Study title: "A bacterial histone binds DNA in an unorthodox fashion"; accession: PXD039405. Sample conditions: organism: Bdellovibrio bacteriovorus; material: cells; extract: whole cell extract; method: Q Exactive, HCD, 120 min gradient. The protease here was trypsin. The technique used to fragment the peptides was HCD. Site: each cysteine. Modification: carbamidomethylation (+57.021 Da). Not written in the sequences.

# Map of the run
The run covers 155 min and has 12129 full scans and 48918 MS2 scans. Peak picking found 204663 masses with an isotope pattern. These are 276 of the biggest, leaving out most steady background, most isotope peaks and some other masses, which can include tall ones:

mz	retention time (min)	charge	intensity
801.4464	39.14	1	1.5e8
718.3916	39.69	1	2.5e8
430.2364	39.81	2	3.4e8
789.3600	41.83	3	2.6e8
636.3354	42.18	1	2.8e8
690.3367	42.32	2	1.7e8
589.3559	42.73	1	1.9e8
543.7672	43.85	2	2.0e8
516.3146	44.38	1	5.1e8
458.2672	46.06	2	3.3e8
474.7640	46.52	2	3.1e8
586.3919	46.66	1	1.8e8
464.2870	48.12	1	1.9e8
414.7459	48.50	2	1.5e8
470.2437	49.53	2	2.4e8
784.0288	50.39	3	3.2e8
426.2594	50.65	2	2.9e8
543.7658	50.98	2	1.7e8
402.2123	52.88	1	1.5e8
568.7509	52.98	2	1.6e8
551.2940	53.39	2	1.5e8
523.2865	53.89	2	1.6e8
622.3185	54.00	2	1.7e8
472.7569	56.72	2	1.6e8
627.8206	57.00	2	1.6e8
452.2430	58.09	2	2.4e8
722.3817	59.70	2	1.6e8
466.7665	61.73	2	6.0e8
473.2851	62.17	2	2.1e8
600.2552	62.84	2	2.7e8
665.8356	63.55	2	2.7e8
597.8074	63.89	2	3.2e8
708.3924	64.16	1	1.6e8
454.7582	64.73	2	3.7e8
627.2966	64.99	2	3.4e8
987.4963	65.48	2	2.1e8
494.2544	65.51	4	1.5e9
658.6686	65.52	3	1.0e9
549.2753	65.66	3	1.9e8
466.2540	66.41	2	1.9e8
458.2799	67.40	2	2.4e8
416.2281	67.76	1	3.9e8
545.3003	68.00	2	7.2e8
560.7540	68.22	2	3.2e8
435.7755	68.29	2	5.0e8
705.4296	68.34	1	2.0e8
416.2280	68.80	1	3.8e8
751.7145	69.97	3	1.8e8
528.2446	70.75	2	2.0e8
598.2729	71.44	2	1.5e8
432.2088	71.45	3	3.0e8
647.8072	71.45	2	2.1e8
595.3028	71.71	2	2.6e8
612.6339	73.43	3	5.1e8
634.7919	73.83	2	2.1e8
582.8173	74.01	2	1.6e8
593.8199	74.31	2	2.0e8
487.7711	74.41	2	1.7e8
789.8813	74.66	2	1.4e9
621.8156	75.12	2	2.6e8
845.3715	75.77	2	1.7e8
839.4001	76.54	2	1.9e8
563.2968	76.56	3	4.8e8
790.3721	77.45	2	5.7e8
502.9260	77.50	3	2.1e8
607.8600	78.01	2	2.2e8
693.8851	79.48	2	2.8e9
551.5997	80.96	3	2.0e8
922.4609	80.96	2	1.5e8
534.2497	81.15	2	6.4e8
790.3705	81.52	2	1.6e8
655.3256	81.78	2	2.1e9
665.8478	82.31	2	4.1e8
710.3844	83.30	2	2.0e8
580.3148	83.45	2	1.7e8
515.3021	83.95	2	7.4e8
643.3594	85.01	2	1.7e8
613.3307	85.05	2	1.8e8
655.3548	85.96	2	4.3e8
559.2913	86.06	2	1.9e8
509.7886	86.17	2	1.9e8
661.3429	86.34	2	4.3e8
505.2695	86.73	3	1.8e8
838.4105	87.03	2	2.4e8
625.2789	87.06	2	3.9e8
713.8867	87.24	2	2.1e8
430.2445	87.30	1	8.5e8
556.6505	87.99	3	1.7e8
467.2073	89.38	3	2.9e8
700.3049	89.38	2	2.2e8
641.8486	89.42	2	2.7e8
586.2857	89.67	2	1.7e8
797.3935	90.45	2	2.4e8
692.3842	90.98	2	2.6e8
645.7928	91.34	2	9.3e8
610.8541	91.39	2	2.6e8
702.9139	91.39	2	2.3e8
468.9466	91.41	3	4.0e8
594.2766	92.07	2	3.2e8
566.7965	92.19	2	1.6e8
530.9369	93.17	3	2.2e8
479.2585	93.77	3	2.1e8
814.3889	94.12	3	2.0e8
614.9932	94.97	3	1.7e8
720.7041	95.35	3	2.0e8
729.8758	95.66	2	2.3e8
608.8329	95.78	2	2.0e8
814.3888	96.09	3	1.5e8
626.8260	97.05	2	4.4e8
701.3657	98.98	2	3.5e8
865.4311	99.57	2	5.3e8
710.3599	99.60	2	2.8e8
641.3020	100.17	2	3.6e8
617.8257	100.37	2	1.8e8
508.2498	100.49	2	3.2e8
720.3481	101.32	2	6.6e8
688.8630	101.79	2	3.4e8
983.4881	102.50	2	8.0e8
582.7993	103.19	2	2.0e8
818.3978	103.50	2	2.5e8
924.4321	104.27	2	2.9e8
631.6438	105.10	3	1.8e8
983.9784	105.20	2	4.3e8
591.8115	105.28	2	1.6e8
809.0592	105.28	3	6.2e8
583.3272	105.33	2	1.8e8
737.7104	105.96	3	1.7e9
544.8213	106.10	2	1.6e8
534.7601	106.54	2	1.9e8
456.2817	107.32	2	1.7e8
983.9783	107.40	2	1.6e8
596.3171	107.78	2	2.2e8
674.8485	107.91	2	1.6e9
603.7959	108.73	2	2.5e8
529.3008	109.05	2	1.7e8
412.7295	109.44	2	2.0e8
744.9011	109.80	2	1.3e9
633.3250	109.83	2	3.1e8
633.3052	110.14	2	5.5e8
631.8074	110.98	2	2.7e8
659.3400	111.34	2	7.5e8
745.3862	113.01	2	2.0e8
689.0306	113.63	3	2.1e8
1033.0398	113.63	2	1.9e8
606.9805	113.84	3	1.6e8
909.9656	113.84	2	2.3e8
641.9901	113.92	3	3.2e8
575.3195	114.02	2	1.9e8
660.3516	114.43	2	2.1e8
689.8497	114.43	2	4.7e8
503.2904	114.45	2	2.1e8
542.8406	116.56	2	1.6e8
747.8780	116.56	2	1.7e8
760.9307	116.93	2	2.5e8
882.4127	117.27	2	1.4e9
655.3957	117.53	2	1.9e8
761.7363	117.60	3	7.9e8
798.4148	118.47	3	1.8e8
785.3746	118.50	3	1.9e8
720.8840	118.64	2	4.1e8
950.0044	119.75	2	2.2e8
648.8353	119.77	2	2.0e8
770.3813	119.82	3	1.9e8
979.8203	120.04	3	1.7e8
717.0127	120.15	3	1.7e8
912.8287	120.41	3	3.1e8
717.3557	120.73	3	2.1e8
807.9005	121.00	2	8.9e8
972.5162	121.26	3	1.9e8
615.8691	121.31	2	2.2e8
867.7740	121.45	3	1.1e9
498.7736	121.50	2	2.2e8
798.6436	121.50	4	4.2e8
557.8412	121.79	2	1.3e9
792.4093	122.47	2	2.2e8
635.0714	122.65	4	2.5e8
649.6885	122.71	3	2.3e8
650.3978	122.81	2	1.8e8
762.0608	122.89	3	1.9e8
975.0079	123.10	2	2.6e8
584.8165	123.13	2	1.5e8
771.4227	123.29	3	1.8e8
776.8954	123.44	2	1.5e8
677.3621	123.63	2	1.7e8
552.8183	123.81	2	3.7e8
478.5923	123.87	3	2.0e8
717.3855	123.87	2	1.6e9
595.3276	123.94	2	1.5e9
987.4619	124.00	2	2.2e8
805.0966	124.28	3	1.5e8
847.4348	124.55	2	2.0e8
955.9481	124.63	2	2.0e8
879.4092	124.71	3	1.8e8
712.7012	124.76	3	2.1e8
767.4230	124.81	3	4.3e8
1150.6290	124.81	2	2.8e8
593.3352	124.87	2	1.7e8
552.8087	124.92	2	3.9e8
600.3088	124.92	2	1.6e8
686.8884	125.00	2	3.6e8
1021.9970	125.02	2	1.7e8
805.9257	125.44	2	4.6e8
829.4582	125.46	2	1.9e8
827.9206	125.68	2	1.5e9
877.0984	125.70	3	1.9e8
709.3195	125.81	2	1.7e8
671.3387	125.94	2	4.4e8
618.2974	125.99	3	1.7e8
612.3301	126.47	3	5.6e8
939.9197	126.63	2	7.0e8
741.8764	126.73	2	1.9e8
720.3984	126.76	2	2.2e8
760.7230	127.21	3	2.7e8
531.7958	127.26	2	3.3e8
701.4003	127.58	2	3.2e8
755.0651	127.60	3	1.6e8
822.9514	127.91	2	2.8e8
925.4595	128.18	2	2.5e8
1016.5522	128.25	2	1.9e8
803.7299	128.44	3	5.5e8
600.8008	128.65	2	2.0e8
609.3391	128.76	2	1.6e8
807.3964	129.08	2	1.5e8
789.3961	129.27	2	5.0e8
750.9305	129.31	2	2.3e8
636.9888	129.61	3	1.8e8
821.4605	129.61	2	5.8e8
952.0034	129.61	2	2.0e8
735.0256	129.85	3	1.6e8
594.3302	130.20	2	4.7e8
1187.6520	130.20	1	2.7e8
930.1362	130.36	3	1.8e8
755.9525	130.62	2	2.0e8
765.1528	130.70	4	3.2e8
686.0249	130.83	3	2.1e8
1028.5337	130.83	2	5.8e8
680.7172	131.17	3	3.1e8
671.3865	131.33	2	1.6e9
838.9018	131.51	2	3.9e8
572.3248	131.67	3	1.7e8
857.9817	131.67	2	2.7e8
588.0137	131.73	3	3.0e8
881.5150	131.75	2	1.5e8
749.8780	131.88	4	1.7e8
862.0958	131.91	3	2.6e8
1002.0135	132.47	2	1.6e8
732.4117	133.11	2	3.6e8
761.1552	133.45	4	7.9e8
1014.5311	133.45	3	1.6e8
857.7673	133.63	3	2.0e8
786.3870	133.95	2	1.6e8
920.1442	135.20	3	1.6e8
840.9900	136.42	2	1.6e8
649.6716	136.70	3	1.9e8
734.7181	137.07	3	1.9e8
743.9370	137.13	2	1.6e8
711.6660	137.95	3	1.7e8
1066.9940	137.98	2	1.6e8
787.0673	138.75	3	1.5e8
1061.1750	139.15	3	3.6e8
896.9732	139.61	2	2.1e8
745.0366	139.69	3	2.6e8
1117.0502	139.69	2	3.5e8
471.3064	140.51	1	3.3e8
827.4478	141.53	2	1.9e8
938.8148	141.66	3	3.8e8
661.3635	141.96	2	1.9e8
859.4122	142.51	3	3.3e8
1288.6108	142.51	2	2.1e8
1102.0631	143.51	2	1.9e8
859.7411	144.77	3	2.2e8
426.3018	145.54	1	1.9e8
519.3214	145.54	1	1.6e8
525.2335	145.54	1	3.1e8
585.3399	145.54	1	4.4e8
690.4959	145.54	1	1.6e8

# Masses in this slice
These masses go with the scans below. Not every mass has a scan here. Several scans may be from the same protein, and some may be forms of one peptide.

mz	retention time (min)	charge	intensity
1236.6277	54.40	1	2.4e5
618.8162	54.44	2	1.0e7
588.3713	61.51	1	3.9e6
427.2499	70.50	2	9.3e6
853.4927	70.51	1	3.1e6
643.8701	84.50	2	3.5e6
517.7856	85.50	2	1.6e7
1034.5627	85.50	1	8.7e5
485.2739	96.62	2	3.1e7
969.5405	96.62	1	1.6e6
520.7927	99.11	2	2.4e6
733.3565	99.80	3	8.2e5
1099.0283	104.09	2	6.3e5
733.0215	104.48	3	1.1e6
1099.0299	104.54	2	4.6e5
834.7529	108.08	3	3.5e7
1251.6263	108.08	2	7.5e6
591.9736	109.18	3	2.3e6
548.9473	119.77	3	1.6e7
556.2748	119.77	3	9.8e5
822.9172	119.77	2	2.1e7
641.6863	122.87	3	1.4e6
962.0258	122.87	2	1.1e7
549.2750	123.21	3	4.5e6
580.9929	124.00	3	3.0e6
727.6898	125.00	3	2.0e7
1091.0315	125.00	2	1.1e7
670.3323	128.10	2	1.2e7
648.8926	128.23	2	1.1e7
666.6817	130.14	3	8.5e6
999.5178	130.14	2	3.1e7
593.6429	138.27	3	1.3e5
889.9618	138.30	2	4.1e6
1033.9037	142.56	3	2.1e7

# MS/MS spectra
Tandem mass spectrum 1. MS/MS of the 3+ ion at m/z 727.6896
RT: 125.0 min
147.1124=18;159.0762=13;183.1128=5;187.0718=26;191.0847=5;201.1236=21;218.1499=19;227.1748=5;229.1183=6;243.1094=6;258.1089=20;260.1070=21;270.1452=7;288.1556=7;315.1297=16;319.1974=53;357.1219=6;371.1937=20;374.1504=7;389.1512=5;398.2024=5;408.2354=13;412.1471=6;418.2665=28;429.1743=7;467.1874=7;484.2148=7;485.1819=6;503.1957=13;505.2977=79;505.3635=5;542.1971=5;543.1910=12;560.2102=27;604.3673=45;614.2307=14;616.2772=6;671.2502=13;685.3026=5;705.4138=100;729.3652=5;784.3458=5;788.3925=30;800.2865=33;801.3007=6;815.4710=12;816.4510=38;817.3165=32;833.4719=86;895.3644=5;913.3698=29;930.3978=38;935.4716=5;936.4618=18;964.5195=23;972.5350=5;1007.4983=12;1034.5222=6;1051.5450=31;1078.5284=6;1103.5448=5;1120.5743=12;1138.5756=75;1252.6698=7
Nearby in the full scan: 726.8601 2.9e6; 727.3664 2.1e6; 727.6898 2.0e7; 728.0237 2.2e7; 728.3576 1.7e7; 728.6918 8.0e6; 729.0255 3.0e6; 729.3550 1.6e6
Possible identities:
1. GEQNMQELISSMQTVSVTAK - 99%
Labelled peaks:
147.11: y1
159.08: a2
187.07: b2
201.12: y2-NH3
218.15: y2
227.17: internal LI
243.11: internal QN
258.11: internal EQ
260.11: internal MQ
270.15: internal ISS-H2O
288.16: internal ISS
315.13: b3
319.20: y3
371.19: internal QEL
374.15: internal QNM
389.15: internal MQE
408.24: y8-H2O++
412.15: b4-NH3
418.27: y4
429.17: b4
505.30: y5
542.20: b5-H2O
543.19: b5-NH3
560.21: b5
604.37: y6
671.25: b6-NH3
705.41: y7
800.29: b7-NH3
816.45: y8-NH3
817.32: b7
833.47: y8
913.37: b8-NH3
930.40: b8
964.52: y9
1034.52: y10-NH3
1051.55: y10
1120.57: y11-H2O
1138.58: y11

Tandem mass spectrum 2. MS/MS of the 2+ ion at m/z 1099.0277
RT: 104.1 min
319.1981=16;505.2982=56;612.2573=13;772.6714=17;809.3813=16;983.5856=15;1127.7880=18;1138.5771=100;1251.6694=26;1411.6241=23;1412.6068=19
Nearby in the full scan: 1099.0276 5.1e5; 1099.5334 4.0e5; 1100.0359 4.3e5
Against scan 1, the neutral mass is about 15.99 Da heavier. Recurring here: that scan's y3, y5 and y11.
Possible identities:
1. GEQNM(ox)QELISSMQTVSVTAK - 60%
2. anything else - 40%
Labelled peaks:
319.20: y3
505.30: y5
1138.58: y11
1251.67: y12

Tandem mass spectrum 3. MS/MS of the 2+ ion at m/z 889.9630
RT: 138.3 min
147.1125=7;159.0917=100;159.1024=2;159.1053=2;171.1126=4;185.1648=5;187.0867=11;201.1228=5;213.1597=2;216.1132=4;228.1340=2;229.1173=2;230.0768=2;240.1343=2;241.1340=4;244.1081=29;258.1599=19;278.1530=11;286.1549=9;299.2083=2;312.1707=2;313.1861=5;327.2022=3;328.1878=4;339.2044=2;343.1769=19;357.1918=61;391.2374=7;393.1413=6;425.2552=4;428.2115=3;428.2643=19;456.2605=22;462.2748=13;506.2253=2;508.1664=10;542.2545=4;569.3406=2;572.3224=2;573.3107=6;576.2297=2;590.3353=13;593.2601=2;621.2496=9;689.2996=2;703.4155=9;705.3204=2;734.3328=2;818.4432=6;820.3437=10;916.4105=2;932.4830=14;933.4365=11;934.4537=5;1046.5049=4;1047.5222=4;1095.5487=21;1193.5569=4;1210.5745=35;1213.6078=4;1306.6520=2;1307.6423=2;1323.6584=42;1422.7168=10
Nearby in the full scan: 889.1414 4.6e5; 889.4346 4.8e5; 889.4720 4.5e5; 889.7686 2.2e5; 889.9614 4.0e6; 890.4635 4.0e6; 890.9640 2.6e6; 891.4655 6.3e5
Possible identities:
1. IGWVIDYNDIQALMK - 99%
Labelled peaks:
147.11: y1
159.09: imm. W
171.11: b2
185.16: internal VI-CO
201.12: internal ID-CO
213.16: internal VI
216.11: internal GW-CO
229.12: internal ID
230.08: internal ND
244.11: internal GW
258.16: internal WV-CO
278.15: y2
286.15: internal WV
313.19: internal IQA
328.19: internal VID
343.18: internal GWV
357.19: b3
391.24: y3
393.14: internal DYN
428.21: internal DIQA
428.26: a4
456.26: b4
462.27: y4
506.23: internal IDYN
508.17: internal DYND
569.34: b5
573.31: y5-NH3
590.34: y5
703.42: y6
818.44: y7
932.48: y8
1095.55: y9
1193.56: y10-NH3
1210.57: y10
1323.66: y11
1422.72: y12

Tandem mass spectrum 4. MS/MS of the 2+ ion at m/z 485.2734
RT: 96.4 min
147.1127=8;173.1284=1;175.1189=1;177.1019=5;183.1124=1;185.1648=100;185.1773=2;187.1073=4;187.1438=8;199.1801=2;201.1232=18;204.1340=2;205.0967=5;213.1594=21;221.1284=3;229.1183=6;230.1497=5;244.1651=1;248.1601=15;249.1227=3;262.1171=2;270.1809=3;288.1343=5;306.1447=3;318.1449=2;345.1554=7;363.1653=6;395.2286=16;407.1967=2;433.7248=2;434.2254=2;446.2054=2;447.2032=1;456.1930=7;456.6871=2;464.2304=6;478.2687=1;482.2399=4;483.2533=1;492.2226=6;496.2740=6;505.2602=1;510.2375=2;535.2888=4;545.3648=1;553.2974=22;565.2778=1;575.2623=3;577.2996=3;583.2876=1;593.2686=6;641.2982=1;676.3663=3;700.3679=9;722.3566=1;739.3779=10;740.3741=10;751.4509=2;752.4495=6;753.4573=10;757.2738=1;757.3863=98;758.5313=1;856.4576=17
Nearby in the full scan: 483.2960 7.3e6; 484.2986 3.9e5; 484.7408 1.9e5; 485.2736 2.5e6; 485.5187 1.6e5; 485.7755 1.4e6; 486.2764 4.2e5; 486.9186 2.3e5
Possible identities:
1. LVGFGTFTK - 99%
Labelled peaks:
147.11: y1
177.10: internal GF-CO
185.16: a2
205.10: internal GF
213.16: b2
221.13: internal TF-CO
230.15: y2-H2O
248.16: y2
249.12: internal TF
262.12: internal GFG
270.18: b3
288.13: internal FGT-H2O
306.14: internal FGT
363.17: internal GFGT
395.23: y3
478.27: y4-H2O
496.27: y4
535.29: y5-H2O
553.30: y5
700.37: y6
739.38: y7-H2O
757.39: y7
856.46: y8

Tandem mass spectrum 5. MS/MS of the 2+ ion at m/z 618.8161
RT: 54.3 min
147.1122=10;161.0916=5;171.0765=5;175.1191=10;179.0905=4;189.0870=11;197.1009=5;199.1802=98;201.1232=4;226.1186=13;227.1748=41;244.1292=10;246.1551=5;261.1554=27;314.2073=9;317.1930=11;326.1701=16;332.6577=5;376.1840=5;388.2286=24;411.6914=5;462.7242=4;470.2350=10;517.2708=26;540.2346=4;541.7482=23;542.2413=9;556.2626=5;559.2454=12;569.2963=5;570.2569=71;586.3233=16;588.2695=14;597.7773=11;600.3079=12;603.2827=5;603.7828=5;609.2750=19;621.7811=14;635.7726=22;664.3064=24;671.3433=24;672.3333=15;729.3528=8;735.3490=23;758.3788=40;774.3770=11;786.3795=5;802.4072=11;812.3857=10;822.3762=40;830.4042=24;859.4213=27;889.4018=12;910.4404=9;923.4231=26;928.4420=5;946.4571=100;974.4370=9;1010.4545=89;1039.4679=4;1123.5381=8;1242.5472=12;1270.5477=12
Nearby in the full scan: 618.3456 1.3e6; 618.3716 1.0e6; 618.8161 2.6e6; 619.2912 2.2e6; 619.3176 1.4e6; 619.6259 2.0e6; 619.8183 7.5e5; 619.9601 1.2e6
Possible identities:
1. LLSTSAM(ox)EAAAR - 99%
Labelled peaks:
175.12: y1
199.18: a2
227.17: b2
246.16: y2
314.21: b3
317.19: y3
332.66: y6++
388.23: y4
411.69: y8++
517.27: y5
600.31: y6-CH4SO
664.31: y6
671.34: y7-CH4SO
735.35: y7
758.38: y8-CH4SO
822.38: y8
859.42: y9-CH4SO
923.42: y9
946.46: y10-CH4SO
1010.45: y10
1123.54: y11
Likely also present: GDRTEIGTHDGMPLDNK, 3+, precursor 619.29. Ions: y1 147.11, y2 261.16, y3 376.18, b5 559.25, b6 672.33, b7 729.35, y7 774.38, b8 830.40, y8 889.40, b12 1270.55

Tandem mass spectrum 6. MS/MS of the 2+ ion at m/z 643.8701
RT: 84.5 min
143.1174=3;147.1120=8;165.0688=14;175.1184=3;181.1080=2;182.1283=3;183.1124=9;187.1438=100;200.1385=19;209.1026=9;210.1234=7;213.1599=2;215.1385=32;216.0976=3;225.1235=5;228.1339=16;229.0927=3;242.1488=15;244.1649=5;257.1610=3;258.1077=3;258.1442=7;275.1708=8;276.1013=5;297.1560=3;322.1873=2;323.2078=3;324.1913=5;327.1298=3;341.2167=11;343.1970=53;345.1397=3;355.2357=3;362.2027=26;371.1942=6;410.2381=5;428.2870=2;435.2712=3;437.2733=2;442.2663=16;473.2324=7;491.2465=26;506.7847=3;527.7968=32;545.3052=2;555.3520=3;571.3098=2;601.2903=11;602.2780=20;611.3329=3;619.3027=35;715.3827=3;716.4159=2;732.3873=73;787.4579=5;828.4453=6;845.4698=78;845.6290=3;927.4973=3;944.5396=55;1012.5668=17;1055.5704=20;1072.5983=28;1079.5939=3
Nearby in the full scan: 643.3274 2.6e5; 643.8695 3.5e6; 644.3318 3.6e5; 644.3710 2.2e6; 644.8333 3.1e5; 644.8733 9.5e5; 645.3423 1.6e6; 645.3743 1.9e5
Possible identities:
1. TLQVILQESQK - 99%
Labelled peaks:
147.11: y1
187.14: a2
200.14: internal QV-CO
213.16: internal VI
215.14: b2
216.10: internal SQ
228.13: internal QV
242.15: internal LQ
257.16: y2-H2O
258.11: internal QE
258.14: y2-NH3
275.17: y2
327.13: internal QES-H2O
341.22: internal LQV
343.20: b3
345.14: internal QES
355.24: internal ILQ
362.20: y3
371.19: internal LQE
442.27: b4
473.23: y4-H2O
491.25: y4
527.80: y9-H2O++
555.35: b5
601.29: y5-H2O
602.28: y5-NH3
619.30: y5
732.39: y6
828.45: y7-NH3
845.47: y7
944.54: y8
1012.57: b9
1055.57: y9-NH3
1072.60: y9

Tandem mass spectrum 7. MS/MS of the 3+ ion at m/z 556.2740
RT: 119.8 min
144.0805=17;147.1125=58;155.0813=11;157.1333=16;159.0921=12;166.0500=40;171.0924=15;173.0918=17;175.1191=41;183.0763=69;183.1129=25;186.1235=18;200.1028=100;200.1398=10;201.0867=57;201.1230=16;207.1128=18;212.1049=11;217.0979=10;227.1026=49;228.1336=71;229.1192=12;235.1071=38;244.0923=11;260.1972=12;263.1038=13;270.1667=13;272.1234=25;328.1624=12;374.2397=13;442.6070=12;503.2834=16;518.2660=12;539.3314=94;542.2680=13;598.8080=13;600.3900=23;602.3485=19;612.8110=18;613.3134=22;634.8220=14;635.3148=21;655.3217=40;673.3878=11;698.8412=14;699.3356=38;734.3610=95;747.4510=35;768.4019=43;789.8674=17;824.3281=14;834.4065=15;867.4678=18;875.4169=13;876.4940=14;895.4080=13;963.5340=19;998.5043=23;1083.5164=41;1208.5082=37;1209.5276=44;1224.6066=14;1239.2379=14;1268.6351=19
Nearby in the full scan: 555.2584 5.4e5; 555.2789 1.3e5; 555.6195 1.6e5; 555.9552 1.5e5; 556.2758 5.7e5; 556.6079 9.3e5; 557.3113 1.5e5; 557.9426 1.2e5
Possible identities:
1. AQAEAILDCAVENIK plus a sodium ion in place of a proton (+21.982 Da), site not determined - 90%
Labelled peaks:
147.11: y1
183.08: b2-NH3
200.10: b2
260.20: y2
272.12: internal AEA
374.24: y3
503.28: y4
598.81: y10++
602.35: y5
673.39: y6
698.84: y12++
734.36: y13++
789.87: y14-NH3++
834.41: b8
1083.52: y9

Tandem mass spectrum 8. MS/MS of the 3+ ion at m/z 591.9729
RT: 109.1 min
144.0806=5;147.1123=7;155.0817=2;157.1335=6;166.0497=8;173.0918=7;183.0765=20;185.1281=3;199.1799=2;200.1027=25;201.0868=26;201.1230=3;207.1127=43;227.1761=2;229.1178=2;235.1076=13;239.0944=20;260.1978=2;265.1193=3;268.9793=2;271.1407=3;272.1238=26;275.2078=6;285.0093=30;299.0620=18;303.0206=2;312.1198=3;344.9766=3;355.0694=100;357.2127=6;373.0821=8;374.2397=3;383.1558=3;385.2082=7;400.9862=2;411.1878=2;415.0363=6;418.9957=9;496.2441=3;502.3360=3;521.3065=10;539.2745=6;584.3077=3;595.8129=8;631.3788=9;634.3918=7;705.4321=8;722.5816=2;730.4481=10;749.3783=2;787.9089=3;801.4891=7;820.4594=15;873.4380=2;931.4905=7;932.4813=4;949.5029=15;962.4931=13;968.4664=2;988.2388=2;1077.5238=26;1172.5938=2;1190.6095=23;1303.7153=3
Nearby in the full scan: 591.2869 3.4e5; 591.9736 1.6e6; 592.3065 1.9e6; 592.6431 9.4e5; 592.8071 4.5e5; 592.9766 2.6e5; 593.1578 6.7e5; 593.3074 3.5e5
Possible identities: unknown

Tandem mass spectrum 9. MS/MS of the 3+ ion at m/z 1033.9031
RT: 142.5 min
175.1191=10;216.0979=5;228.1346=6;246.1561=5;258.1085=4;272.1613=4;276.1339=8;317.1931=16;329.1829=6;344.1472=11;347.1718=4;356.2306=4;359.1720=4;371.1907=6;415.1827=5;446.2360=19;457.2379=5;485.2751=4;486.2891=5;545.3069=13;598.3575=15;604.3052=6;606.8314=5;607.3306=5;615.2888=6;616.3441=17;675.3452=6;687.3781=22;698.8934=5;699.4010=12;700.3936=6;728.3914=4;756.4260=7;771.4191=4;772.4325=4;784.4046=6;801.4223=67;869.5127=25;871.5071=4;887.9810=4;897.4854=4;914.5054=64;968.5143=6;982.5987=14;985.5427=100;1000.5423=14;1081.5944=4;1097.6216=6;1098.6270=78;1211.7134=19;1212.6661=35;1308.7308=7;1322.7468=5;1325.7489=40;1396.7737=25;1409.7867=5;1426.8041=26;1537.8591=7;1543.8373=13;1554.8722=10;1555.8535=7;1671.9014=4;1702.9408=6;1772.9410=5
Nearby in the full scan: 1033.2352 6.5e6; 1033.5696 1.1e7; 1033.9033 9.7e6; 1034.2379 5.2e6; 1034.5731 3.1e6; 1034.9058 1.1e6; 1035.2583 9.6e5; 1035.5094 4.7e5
Possible identities:
1. KVQEITGLIDDIAFQTNLLALNAAVEAAR selected as M+2 - 99%
Labelled peaks:
175.12: y1
216.10: internal TN
228.13: internal VQ
246.16: y2
258.11: internal QE
272.16: internal ITG
276.13: internal FQ
317.19: y3
329.18: internal TNL
344.15: internal IDD
347.17: internal AFQ
356.23: b3
371.19: internal QEI
415.18: internal DDIA
446.24: y4
457.24: internal QTNL
485.28: b4
545.31: y5
598.36: b5
606.83: b11++
607.33: b11++ iso1
616.34: y6
687.38: y7
698.89: b13++
699.40: b6
756.43: b7
772.43: b14++
784.40: y8-NH3
801.42: y8
869.51: b8
897.49: y9-NH3
914.51: y9
968.51: y10-NH3
982.60: b9
985.54: y10
1000.54: b18++
1081.59: y11-NH3
1097.62: b10
1098.63: y11
1211.71: y12
1212.67: b11
1308.73: y13-NH3
1325.75: b12
1396.77: b13
1409.79: y14-NH3
1426.80: y14
1543.84: b14
1554.87: y15
1671.90: b15
1772.94: b16

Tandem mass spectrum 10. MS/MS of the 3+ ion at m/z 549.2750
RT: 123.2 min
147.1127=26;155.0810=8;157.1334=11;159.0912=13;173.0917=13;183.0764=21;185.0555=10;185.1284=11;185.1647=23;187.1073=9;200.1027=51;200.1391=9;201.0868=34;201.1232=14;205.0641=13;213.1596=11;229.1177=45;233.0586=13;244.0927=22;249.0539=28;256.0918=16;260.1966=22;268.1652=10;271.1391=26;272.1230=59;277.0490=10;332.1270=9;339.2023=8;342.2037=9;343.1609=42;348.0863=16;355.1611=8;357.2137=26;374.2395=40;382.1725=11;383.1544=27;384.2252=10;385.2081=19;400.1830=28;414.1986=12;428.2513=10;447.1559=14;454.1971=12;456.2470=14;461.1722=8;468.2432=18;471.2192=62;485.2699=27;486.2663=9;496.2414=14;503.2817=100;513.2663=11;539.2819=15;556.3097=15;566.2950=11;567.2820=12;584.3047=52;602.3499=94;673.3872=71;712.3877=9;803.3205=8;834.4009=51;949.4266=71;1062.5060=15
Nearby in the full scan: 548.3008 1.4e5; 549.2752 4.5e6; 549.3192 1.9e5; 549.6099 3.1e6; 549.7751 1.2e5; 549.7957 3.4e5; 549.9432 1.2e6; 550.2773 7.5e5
Possible identities: not identified

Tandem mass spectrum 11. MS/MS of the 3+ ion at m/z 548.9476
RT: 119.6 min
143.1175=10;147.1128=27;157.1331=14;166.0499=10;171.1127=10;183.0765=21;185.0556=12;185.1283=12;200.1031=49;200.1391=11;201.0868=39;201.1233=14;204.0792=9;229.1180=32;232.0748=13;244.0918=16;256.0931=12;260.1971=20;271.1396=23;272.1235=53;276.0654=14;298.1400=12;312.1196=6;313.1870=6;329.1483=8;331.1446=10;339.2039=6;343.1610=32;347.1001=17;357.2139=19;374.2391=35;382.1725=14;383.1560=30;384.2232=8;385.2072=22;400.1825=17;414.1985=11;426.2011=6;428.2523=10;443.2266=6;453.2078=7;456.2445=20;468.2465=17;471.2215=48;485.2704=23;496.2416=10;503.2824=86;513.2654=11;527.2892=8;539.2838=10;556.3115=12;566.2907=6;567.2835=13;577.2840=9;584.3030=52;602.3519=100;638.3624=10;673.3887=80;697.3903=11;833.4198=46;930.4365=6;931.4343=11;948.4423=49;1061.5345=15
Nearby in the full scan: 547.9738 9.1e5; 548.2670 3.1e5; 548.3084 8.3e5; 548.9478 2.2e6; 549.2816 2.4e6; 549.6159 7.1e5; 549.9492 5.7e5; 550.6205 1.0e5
Against scan 7, this peptide measures about 21.98 Da lighter. The peaks in common include that scan's b2, y1, y2, y3, y4, y5 and y6. Moved by the same mass: that scan's y9 to 1061.53.
Possible identities:
1. AQAEAILDCAVENIK - 99%
Labelled peaks:
143.12: internal AV-CO
147.11: y1
157.13: internal AI-CO
171.11: internal AV
183.08: b2-NH3
185.13: internal AI
200.10: b2
201.09: internal AE
201.12: internal LD-CO
204.08: internal CA-CO
229.12: internal LD
232.07: internal CA
244.09: internal EN
260.20: y2
271.14: b3
272.12: internal AEA
276.07: internal DC
329.15: internal QAE
331.14: internal CAV
343.16: internal VEN
347.10: internal DCA
357.21: y3-NH3
374.24: y3
382.17: b4-H2O
383.16: b4-NH3
385.21: internal AEAI
400.18: b4
414.20: internal AVEN
443.23: a5
453.21: b5-H2O
456.24: internal VENI
471.22: b5
485.27: y4-H2O
503.28: y4
556.31: a6
566.29: b6-H2O
567.28: b6-NH3
584.30: b6
602.35: y5
673.39: y6
697.39: b7
833.42: y7
930.44: y8-H2O
948.44: y8
1061.53: y9

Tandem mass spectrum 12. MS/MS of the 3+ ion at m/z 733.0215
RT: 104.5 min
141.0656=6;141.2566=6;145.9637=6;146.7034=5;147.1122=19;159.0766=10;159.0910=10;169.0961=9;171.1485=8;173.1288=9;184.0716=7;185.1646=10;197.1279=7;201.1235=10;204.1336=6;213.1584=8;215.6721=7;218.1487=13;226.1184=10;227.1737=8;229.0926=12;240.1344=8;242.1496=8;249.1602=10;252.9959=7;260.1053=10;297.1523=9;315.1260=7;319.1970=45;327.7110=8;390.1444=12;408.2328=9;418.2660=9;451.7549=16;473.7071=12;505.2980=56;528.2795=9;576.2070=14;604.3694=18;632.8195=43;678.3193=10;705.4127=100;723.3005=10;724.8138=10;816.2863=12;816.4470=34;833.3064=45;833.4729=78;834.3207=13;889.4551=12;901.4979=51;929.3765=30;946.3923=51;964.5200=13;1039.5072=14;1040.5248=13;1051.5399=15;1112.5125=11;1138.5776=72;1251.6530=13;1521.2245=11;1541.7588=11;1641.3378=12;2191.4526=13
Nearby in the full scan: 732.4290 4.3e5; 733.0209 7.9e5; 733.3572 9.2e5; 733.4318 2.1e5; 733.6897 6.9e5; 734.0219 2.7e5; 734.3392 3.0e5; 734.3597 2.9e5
Compared with scan 1, this peptide measures about 16.00 Da heavier. Recurring here: scan 1's y4, y5, y6, y7, y8, y9, y10 and y11. Moved by the same mass: scan 1's b5 to 576.21, b7 to 833.31, b8 to 946.39.
Possible identities:
1. GEQNM(ox)QELISSMQTVSVTAK - 99%
Labelled peaks:
147.11: y1
159.08: a2
201.12: y2-NH3
218.15: y2
227.17: internal LI
260.11: internal MQ
315.13: b3
319.20: y3
390.14: internal QNM(ox)
408.23: y8-H2O++
418.27: y4
505.30: y5
576.21: b5
604.37: y6
705.41: y7
816.29: b7-NH3
816.45: y8-NH3
833.31: b7
833.47: y8
929.38: b8-NH3
946.39: b8
964.52: y9
1051.54: y10
1138.58: y11
1251.65: y12

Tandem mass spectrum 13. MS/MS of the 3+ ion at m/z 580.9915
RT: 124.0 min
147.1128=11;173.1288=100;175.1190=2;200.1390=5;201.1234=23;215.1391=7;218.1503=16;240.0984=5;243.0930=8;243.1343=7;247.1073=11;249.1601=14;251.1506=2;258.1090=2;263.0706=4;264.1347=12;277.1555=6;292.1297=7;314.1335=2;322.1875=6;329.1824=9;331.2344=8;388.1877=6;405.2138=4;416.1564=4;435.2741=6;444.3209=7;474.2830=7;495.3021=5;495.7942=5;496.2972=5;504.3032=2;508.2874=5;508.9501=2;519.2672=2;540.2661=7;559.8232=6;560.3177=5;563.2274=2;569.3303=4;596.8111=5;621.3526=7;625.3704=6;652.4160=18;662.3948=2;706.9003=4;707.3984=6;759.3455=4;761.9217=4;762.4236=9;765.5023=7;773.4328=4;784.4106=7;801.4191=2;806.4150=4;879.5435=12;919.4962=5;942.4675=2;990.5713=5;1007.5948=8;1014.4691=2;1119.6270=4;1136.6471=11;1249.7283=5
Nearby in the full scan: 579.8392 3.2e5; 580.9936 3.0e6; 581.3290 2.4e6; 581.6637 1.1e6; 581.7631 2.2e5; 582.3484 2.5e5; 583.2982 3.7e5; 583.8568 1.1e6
Possible identities:
1. SIQYLEQNLAHLIAK - 99%
Labelled peaks:
147.11: y1
173.13: a2
200.14: y2-H2O
201.12: b2
215.14: internal LE-CO
218.15: y2
240.10: internal EQ-H2O
243.13: internal LE
249.16: internal YL-CO
251.15: internal HL
258.11: internal EQ
264.13: internal QY-CO
277.16: internal YL
292.13: internal QY
322.19: internal LAH
329.18: b3
331.23: y3
405.21: internal IQY
435.27: internal LAHL
444.32: y4
495.79: y9-NH3++
496.30: y9-NH3++ iso1
504.30: y9++
559.82: y10-H2O++
560.32: y10-NH3++
625.37: y11++
652.42: y6
706.90: y12++
707.40: y12++ iso1
761.92: y13-H2O++
762.42: b13++
765.50: y7
879.54: y8
990.57: y9-NH3
1007.59: y9
1119.63: y10-NH3
1136.65: y10
1249.73: y11

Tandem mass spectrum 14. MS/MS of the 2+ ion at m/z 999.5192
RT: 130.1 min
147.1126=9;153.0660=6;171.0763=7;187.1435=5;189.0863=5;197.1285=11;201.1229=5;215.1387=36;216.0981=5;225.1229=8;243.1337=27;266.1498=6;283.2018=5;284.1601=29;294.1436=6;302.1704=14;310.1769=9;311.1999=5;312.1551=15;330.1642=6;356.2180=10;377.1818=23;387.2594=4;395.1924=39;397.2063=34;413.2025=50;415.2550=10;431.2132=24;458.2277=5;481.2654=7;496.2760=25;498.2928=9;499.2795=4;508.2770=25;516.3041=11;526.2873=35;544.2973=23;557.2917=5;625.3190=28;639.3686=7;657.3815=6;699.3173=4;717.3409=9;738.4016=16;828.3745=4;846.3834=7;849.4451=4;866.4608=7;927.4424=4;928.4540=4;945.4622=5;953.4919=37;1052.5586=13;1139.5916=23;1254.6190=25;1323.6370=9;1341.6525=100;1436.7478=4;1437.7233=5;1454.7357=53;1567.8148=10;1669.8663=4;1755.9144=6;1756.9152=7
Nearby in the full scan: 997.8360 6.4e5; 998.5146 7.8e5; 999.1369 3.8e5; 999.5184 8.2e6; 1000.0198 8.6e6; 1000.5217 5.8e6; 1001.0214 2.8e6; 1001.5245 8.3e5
Possible identities:
1. EISTLISDSVSQIEVSYK - 99%
Labelled peaks:
147.11: y1
171.08: internal ST-H2O
189.09: internal ST
201.12: internal IS
215.14: a2
216.10: internal SQ
225.12: b2-H2O
243.13: b2
302.17: a3
310.18: y2
312.16: b3-H2O
330.16: b3
397.21: y3
413.20: b4-H2O
415.26: internal ISTL
431.21: b4
458.23: internal SQIE
496.28: y4
516.30: a5
526.29: b5-H2O
544.30: b5
625.32: y5
639.37: b6-H2O
657.38: b6
738.40: y6
866.46: y7
928.45: b9-H2O
953.49: y8
1052.56: y9
1139.59: y10
1254.62: y11
1323.64: y12-H2O
1341.65: y12
1454.74: y13
1567.81: y14
1755.91: y16
1756.92: y16 iso1

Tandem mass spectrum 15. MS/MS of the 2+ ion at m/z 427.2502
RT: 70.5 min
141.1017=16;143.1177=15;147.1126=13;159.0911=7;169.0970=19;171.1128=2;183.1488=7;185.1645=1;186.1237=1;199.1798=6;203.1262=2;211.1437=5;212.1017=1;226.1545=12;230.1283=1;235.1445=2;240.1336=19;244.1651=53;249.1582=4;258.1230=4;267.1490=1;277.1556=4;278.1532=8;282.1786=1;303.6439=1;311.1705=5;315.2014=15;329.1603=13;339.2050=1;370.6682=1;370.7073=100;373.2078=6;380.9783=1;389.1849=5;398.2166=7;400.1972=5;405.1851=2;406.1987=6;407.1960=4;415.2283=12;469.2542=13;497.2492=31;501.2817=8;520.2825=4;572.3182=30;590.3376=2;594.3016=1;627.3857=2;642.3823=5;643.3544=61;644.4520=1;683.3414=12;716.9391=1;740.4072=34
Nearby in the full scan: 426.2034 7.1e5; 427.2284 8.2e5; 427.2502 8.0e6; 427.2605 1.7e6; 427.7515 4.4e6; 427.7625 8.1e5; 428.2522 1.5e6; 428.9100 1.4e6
Possible identities:
1. IPAAWAPK - 99%
Labelled peaks:
141.10: internal PA-CO
147.11: y1
159.09: imm. W
169.10: internal PA
183.15: a2
211.14: b2
226.15: y2-H2O
230.13: internal AW-CO
240.13: internal PAA
244.17: y2
258.12: internal AW
282.18: b3
315.20: y3
329.16: internal AAW
370.71: y7++
400.20: internal AAWA
497.25: internal PAAWA
501.28: y4
572.32: y5
594.30: internal PAAWAP
643.35: y6
740.41: y7

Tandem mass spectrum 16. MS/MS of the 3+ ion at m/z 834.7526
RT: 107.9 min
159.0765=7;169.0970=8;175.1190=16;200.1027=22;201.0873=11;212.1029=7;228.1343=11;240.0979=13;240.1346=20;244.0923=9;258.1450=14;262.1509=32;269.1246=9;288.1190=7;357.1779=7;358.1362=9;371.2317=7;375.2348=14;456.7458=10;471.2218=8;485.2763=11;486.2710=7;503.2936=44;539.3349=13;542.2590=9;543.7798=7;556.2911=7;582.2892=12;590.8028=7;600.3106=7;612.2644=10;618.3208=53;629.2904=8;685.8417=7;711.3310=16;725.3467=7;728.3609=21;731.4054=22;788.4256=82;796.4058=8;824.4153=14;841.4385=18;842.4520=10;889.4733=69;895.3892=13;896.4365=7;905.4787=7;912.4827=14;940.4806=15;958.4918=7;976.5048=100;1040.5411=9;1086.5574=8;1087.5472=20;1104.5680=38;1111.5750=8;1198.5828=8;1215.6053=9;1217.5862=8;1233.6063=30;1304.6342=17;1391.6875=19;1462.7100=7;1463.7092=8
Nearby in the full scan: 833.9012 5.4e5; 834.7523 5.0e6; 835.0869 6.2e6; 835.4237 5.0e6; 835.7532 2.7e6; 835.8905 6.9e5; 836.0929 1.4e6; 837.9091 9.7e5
Possible identities:
1. VSALNNEIAQASAEQSTGIDQISR - 99%
Labelled peaks:
159.08: internal SA
169.10: b2-H2O
175.12: y1
200.10: internal AQ
201.09: internal AE
228.13: internal LN
240.13: b3-H2O
244.09: internal NE
258.15: b3
262.15: y2
288.12: internal SAE
357.18: internal NEI
358.14: internal NNE
371.23: b4
375.23: y3
471.22: internal LNNE
485.28: b5
486.27: y4-NH3
503.29: y4
543.78: y10-H2O++
582.29: b6-NH3
600.31: y5-H2O
618.32: y5
711.33: b7-NH3
728.36: b7
731.41: y6
788.43: y7
824.42: b8-NH3
841.44: b8
889.47: y8
912.48: b9
958.49: y9-H2O
976.50: y9
1040.54: b10
1086.56: y10-H2O
1087.55: y10-NH3
1104.57: y10
1111.58: b11
1215.61: y11-H2O
1233.61: y11
1304.63: y12
1391.69: y13
1462.71: y14
1463.71: y14 iso1

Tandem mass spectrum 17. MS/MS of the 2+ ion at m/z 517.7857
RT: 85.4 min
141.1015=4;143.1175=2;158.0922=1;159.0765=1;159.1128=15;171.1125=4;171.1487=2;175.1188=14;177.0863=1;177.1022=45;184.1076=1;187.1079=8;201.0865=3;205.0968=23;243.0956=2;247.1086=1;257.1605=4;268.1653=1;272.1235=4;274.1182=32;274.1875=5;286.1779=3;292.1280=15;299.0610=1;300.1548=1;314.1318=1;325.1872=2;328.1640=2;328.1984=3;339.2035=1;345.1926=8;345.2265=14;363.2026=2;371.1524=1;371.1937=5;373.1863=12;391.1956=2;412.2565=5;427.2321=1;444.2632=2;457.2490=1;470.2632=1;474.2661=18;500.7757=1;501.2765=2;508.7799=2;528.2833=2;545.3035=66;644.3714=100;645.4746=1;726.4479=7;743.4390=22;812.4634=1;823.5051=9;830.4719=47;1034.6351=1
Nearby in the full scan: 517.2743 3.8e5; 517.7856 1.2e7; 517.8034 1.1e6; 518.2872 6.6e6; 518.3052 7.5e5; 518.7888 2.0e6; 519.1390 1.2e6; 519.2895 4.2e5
Possible identities:
1. GFSVVAEAVR - 99%
Labelled peaks:
143.12: internal VA-CO
158.09: y1-NH3
159.11: internal SV-CO
171.11: internal VA
175.12: y1
177.10: a2
187.11: internal SV
201.09: internal AE
205.10: b2
257.16: y2-NH3
268.17: internal SVV-H2O
272.12: internal AEA
274.12: b3-H2O
274.19: y2
286.18: internal SVV
292.13: b3
300.15: internal VAE
328.20: y3-NH3
345.23: y3
363.20: a4
371.19: internal VAEA
373.19: b4-H2O
391.20: b4
474.27: y4
508.78: p-H2O++
545.30: y5
644.37: y6
743.44: y7
812.46: y8-H2O
830.47: y8

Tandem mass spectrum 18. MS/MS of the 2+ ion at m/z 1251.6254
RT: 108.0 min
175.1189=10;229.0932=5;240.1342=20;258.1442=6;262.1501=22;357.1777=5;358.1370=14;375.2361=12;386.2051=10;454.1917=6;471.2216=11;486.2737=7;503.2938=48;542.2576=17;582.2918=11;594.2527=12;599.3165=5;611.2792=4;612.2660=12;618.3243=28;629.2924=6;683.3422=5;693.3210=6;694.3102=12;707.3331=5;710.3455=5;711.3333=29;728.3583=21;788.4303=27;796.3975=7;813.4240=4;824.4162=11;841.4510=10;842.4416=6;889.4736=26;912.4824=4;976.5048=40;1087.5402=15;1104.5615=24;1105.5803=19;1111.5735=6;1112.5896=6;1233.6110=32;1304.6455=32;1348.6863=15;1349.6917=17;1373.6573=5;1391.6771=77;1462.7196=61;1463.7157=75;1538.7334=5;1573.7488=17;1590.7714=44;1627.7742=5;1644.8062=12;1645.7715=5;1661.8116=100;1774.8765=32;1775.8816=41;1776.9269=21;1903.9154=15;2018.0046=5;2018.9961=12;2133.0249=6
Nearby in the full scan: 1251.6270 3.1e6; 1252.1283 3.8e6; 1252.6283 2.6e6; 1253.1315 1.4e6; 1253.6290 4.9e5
Same neutral mass as scan 16, at another charge and at about the same time. Shared peaks include that scan's y7, y8, y9, y10, y11, y12, y13 and y14.
Possible identities:
1. VSALNNEIAQASAEQSTGIDQISR - 99%
Labelled peaks:
175.12: y1
229.09: internal NN
240.13: b3-H2O
258.14: b3
262.15: y2
357.18: internal NEI
358.14: internal NNE
375.24: y3
386.21: internal SALN
471.22: internal LNNE
486.27: y4-NH3
503.29: y4
582.29: b6-NH3
599.32: b6
618.32: y5
710.35: b7-H2O
711.33: b7-NH3
728.36: b7
788.43: y7
824.42: b8-NH3
841.45: b8
889.47: y8
912.48: b9
976.50: y9
1087.54: y10-NH3
1104.56: y10
1111.57: b11
1233.61: y11
1304.65: y12
1373.66: y13-H2O
1391.68: y13
1462.72: y14
1463.72: y14 iso1
1573.75: y15-NH3
1590.77: y15
1644.81: y16-NH3
1661.81: y16
1774.88: y17
1775.88: y17 iso1
1903.92: y18
2018.00: y19

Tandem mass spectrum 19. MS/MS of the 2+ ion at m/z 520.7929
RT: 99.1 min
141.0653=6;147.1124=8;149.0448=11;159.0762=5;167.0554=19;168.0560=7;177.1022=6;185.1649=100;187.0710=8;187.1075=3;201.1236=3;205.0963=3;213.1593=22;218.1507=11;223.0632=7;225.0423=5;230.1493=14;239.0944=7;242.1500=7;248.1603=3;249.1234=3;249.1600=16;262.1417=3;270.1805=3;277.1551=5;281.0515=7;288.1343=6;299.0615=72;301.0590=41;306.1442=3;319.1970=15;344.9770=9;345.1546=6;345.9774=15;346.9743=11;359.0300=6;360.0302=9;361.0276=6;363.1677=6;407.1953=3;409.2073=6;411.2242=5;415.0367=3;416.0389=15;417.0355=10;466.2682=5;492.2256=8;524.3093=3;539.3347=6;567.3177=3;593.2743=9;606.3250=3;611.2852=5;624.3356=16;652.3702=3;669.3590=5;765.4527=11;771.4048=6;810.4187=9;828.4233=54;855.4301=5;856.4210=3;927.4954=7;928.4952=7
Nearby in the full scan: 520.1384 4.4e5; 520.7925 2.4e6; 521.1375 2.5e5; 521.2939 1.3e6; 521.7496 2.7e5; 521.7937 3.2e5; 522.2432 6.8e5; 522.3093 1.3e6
Against scan 4, this peptide measures about 71.04 Da heavier. Shared peaks include that scan's b2 and b3. Moved by the same mass: scan 4's y1 to 218.15 (y2 here), y2 to 319.20 (y3 here), y3 to 466.27 (y4 here), y4 to 567.32 (y5 here), y5 to 624.34 (y6 here).
Possible identities:
1. LVGFGTFTKA - 99%
Labelled peaks:
185.16: a2
201.12: y2-NH3
213.16: b2
218.15: y2
270.18: b3
288.13: internal FGT-H2O
306.14: internal FGT
319.20: y3
363.17: internal GFGT
407.20: internal GTFT
466.27: y4
567.32: y5
606.33: y6-H2O
624.34: y6
771.40: y7
810.42: y8-H2O
828.42: y8
927.50: y9
928.50: y9 iso1

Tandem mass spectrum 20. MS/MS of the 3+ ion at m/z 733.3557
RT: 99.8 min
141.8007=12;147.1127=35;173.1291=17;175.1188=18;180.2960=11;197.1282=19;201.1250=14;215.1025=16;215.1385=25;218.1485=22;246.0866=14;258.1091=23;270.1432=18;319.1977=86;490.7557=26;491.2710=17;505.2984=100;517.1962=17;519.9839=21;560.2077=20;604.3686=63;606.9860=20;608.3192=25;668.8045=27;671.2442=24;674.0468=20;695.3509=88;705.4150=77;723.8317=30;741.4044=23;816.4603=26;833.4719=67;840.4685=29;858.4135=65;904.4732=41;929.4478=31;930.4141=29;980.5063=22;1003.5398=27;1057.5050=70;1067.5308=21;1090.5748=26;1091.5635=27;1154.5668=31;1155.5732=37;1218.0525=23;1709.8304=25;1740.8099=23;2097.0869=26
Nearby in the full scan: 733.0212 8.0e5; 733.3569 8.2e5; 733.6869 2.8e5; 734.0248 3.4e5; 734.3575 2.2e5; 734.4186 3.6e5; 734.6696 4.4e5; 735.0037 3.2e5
Possible identities:
1. GEQNMQELISSM(ox)QTVSVTAK selected as M+1 - 99%
Labelled peaks:
147.11: y1
201.13: y2-NH3
218.15: y2
258.11: internal EQ
319.20: y3
490.76: y9++
505.30: y5
560.21: b5
604.37: y6
671.24: b6-NH3
705.42: y7
816.46: y8-NH3
833.47: y8
930.41: b8
980.51: y9
1003.54: y10-CH4SO
1067.53: y10
1090.57: y11-CH4SO
1154.57: y11
1155.57: y11 iso1

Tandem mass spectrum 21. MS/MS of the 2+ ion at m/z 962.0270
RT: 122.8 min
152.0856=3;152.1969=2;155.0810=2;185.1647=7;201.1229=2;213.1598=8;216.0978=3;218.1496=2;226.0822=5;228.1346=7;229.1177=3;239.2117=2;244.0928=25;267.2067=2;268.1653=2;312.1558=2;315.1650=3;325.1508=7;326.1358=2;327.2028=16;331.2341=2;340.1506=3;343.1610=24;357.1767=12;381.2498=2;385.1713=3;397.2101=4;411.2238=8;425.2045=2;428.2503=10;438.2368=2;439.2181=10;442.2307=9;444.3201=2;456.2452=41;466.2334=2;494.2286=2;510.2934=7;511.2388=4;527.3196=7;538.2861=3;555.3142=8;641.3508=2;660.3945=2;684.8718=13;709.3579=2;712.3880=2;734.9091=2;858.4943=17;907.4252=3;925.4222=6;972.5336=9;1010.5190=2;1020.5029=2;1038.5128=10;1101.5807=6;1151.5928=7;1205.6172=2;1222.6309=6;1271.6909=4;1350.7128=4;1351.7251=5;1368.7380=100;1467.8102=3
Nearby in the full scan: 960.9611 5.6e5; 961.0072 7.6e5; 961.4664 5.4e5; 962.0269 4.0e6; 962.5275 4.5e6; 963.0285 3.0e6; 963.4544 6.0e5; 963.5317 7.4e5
Possible identities:
1. VLNEVPGLENPTSELLAK - 99%
Labelled peaks:
155.08: internal PG
185.16: a2
201.12: y2-NH3
213.16: b2
216.10: internal NE-CO
218.15: y2
226.08: internal NE-H2O
228.13: internal LN
229.12: internal EV
244.09: internal NE
268.17: internal PGL
325.15: internal NEV-H2O
327.20: b3
331.23: y3
343.16: internal NEV
357.18: internal LNE
397.21: internal PGLE
428.25: a4
438.24: b4-H2O
439.22: b4-NH3
444.32: y4
456.25: b4
527.32: a5
538.29: b5-NH3
555.31: b5
641.35: internal PTSELL
660.39: y6
684.87: y13++
858.49: y8
972.53: y9
1101.58: y10
1271.69: y12
1368.74: y13
1467.81: y14

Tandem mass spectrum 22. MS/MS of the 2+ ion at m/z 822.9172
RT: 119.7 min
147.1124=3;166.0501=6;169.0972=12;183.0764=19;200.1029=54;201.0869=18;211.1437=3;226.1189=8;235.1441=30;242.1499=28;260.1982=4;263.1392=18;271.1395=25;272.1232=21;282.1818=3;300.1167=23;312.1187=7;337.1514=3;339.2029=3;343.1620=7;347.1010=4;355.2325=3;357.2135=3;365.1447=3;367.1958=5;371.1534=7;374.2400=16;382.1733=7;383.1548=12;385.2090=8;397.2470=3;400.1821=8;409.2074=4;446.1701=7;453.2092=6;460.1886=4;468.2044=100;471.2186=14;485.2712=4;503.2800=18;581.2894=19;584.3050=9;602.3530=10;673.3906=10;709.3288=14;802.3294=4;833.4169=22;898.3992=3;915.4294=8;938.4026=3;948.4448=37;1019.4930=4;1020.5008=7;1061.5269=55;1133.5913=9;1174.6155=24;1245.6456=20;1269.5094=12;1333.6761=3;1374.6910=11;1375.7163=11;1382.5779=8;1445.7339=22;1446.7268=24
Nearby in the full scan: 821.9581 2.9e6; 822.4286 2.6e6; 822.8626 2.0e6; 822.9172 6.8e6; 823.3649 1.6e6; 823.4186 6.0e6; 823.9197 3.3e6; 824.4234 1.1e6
The same neutral mass as scan 11, at another charge and at about the same time. Recurring here: scan 11's y2, y3, y4, y5, y6, y7, y8 and y9.
Possible identities:
1. AQAEAILDCAVENIK - 99%
Labelled peaks:
147.11: y1
183.08: b2-NH3
200.10: b2
201.09: internal AE
260.20: y2
271.14: b3
272.12: internal AEA
343.16: internal VEN
347.10: internal DCA
357.21: y3-NH3
374.24: y3
382.17: b4-H2O
383.15: b4-NH3
385.21: internal AEAI
400.18: b4
446.17: internal DCAV
453.21: b5-H2O
460.19: internal LDCA
471.22: b5
485.27: y4-H2O
503.28: y4
584.31: b6
602.35: y5
673.39: y6
833.42: y7
948.44: y8
1061.53: y9
1174.62: y10
1245.65: y11
1374.69: y12
1445.73: y13
1446.73: y13 iso1

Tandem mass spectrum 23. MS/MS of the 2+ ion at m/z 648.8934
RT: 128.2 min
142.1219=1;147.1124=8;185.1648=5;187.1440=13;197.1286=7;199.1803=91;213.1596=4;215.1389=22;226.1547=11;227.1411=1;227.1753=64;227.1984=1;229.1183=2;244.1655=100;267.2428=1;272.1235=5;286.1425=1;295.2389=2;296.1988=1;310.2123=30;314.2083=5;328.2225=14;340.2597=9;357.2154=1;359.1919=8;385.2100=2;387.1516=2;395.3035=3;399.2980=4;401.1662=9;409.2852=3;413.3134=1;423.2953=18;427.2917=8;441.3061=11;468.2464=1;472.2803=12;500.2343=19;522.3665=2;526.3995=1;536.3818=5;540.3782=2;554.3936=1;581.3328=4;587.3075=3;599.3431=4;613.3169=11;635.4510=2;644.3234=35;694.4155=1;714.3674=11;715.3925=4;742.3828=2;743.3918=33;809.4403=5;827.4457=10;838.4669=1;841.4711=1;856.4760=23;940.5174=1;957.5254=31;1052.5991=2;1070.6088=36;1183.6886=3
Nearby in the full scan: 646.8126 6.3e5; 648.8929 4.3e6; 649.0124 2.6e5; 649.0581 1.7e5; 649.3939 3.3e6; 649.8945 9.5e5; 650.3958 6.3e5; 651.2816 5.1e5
Possible identities:
1. LILTLVGDLDPK - 99%
Labelled peaks:
147.11: y1
185.16: internal LV-CO
187.14: internal LT-CO
197.13: internal LT-H2O
199.18: a2
213.16: internal LV
215.14: internal LT
226.15: y2-H2O
227.14: y2-NH3
227.18: b2
229.12: internal DL
244.17: y2
272.12: internal VGD
296.20: internal TLV-H2O
310.21: internal ILT-H2O
314.21: internal TLV
328.22: internal ILT
340.26: b3
359.19: y3
385.21: internal LVGD
401.17: internal GDLD
413.31: a4
423.30: b4-H2O
427.29: internal LTLV
441.31: b4
472.28: y4
526.40: a5
536.38: b5-H2O
554.39: b5
587.31: y5
635.45: b6-H2O
644.32: y6
743.39: y7
838.47: y8-H2O
856.48: y8
957.53: y9
1052.60: y10-H2O
1070.61: y10
1183.69: y11

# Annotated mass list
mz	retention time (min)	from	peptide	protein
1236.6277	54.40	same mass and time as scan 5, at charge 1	LLSTSAM(ox)EAAAR	trg
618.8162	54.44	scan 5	LLSTSAM(ox)EAAAR	trg
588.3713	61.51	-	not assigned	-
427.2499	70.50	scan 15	IPAAWAPK	Putative DNA-binding protein HU-beta (Q6MI01)
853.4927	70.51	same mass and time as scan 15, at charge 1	IPAAWAPK	Putative DNA-binding protein HU-beta (Q6MI01)
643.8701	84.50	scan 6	TLQVILQESQK	trg
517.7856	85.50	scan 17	GFSVVAEAVR	trg
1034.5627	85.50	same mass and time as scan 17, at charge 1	GFSVVAEAVR	trg
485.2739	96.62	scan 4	LVGFGTFTK	Putative DNA-binding protein HU-beta (Q6MI01)
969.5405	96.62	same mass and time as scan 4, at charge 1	LVGFGTFTK	Putative DNA-binding protein HU-beta (Q6MI01)
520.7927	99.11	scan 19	LVGFGTFTKA	Putative DNA-binding protein HU-beta (Q6MI01)
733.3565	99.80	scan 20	GEQNMQELISSM(ox)QTVSVTAK selected as M+1	trg
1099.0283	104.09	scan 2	GEQNM(ox)QELISSMQTVSVTAK (uncertain)	trg, if the peptide is right
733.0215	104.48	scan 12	GEQNM(ox)QELISSMQTVSVTAK	trg
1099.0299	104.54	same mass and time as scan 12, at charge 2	GEQNM(ox)QELISSMQTVSVTAK	trg
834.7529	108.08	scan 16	VSALNNEIAQASAEQSTGIDQISR	trg
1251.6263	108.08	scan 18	VSALNNEIAQASAEQSTGIDQISR	trg
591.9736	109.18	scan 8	not assigned	-
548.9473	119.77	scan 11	AQAEAILDCAVENIK	Putative DNA-binding protein HU-beta (Q6MI01)
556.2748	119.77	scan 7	AQAEAILDCAVENIK with a sodium ion in place of a proton (+21.982 Da) (unlocalised)	Putative DNA-binding protein HU-beta (Q6MI01)
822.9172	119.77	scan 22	AQAEAILDCAVENIK	Putative DNA-binding protein HU-beta (Q6MI01)
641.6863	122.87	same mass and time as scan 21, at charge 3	VLNEVPGLENPTSELLAK	ygcM
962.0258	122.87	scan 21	VLNEVPGLENPTSELLAK	ygcM
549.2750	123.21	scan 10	not assigned	-
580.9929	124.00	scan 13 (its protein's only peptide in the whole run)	SIQYLEQNLAHLIAK	Anthranilate synthase component II (Q6MR65) (rests on one peptide)
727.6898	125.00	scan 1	GEQNMQELISSMQTVSVTAK	trg
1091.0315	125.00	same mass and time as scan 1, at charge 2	GEQNMQELISSMQTVSVTAK	trg
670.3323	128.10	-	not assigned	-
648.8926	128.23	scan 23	LILTLVGDLDPK	ygcM
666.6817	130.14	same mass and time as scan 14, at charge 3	EISTLISDSVSQIEVSYK	trg
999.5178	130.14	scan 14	EISTLISDSVSQIEVSYK	trg
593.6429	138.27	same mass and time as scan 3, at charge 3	IGWVIDYNDIQALMK	ygcM
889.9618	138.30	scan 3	IGWVIDYNDIQALMK	ygcM
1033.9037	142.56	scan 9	KVQEITGLIDDIAFQTNLLALNAAVEAAR selected as M+2	trg

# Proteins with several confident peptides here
- Scans 1, 5, 6, 9, 12, 14, 16, 17, 18 and 20: 7 peptides of Methyl-accepting chemotaxis protein (trg, Q6MJZ4). These scans cover residues 314-374, 381-390, 402-419 and 427-461 of its 512 residues. Scan 2 may belong here too.
- Scans 3, 21 and 23: 3 peptides of 6-carboxy-5,6,7,8-tetrahydropterin synthase (ygcM, Q6MLY9). These scans cover residues 51-77 and 87-104 of its 135 residues.
- Scans 4, 7, 11, 15, 19 and 22: 4 peptides of Putative DNA-binding protein HU-beta (Bd3382, Q6MI01). These scans cover residues 19-33, 44-53 and 71-78 of its 90 residues.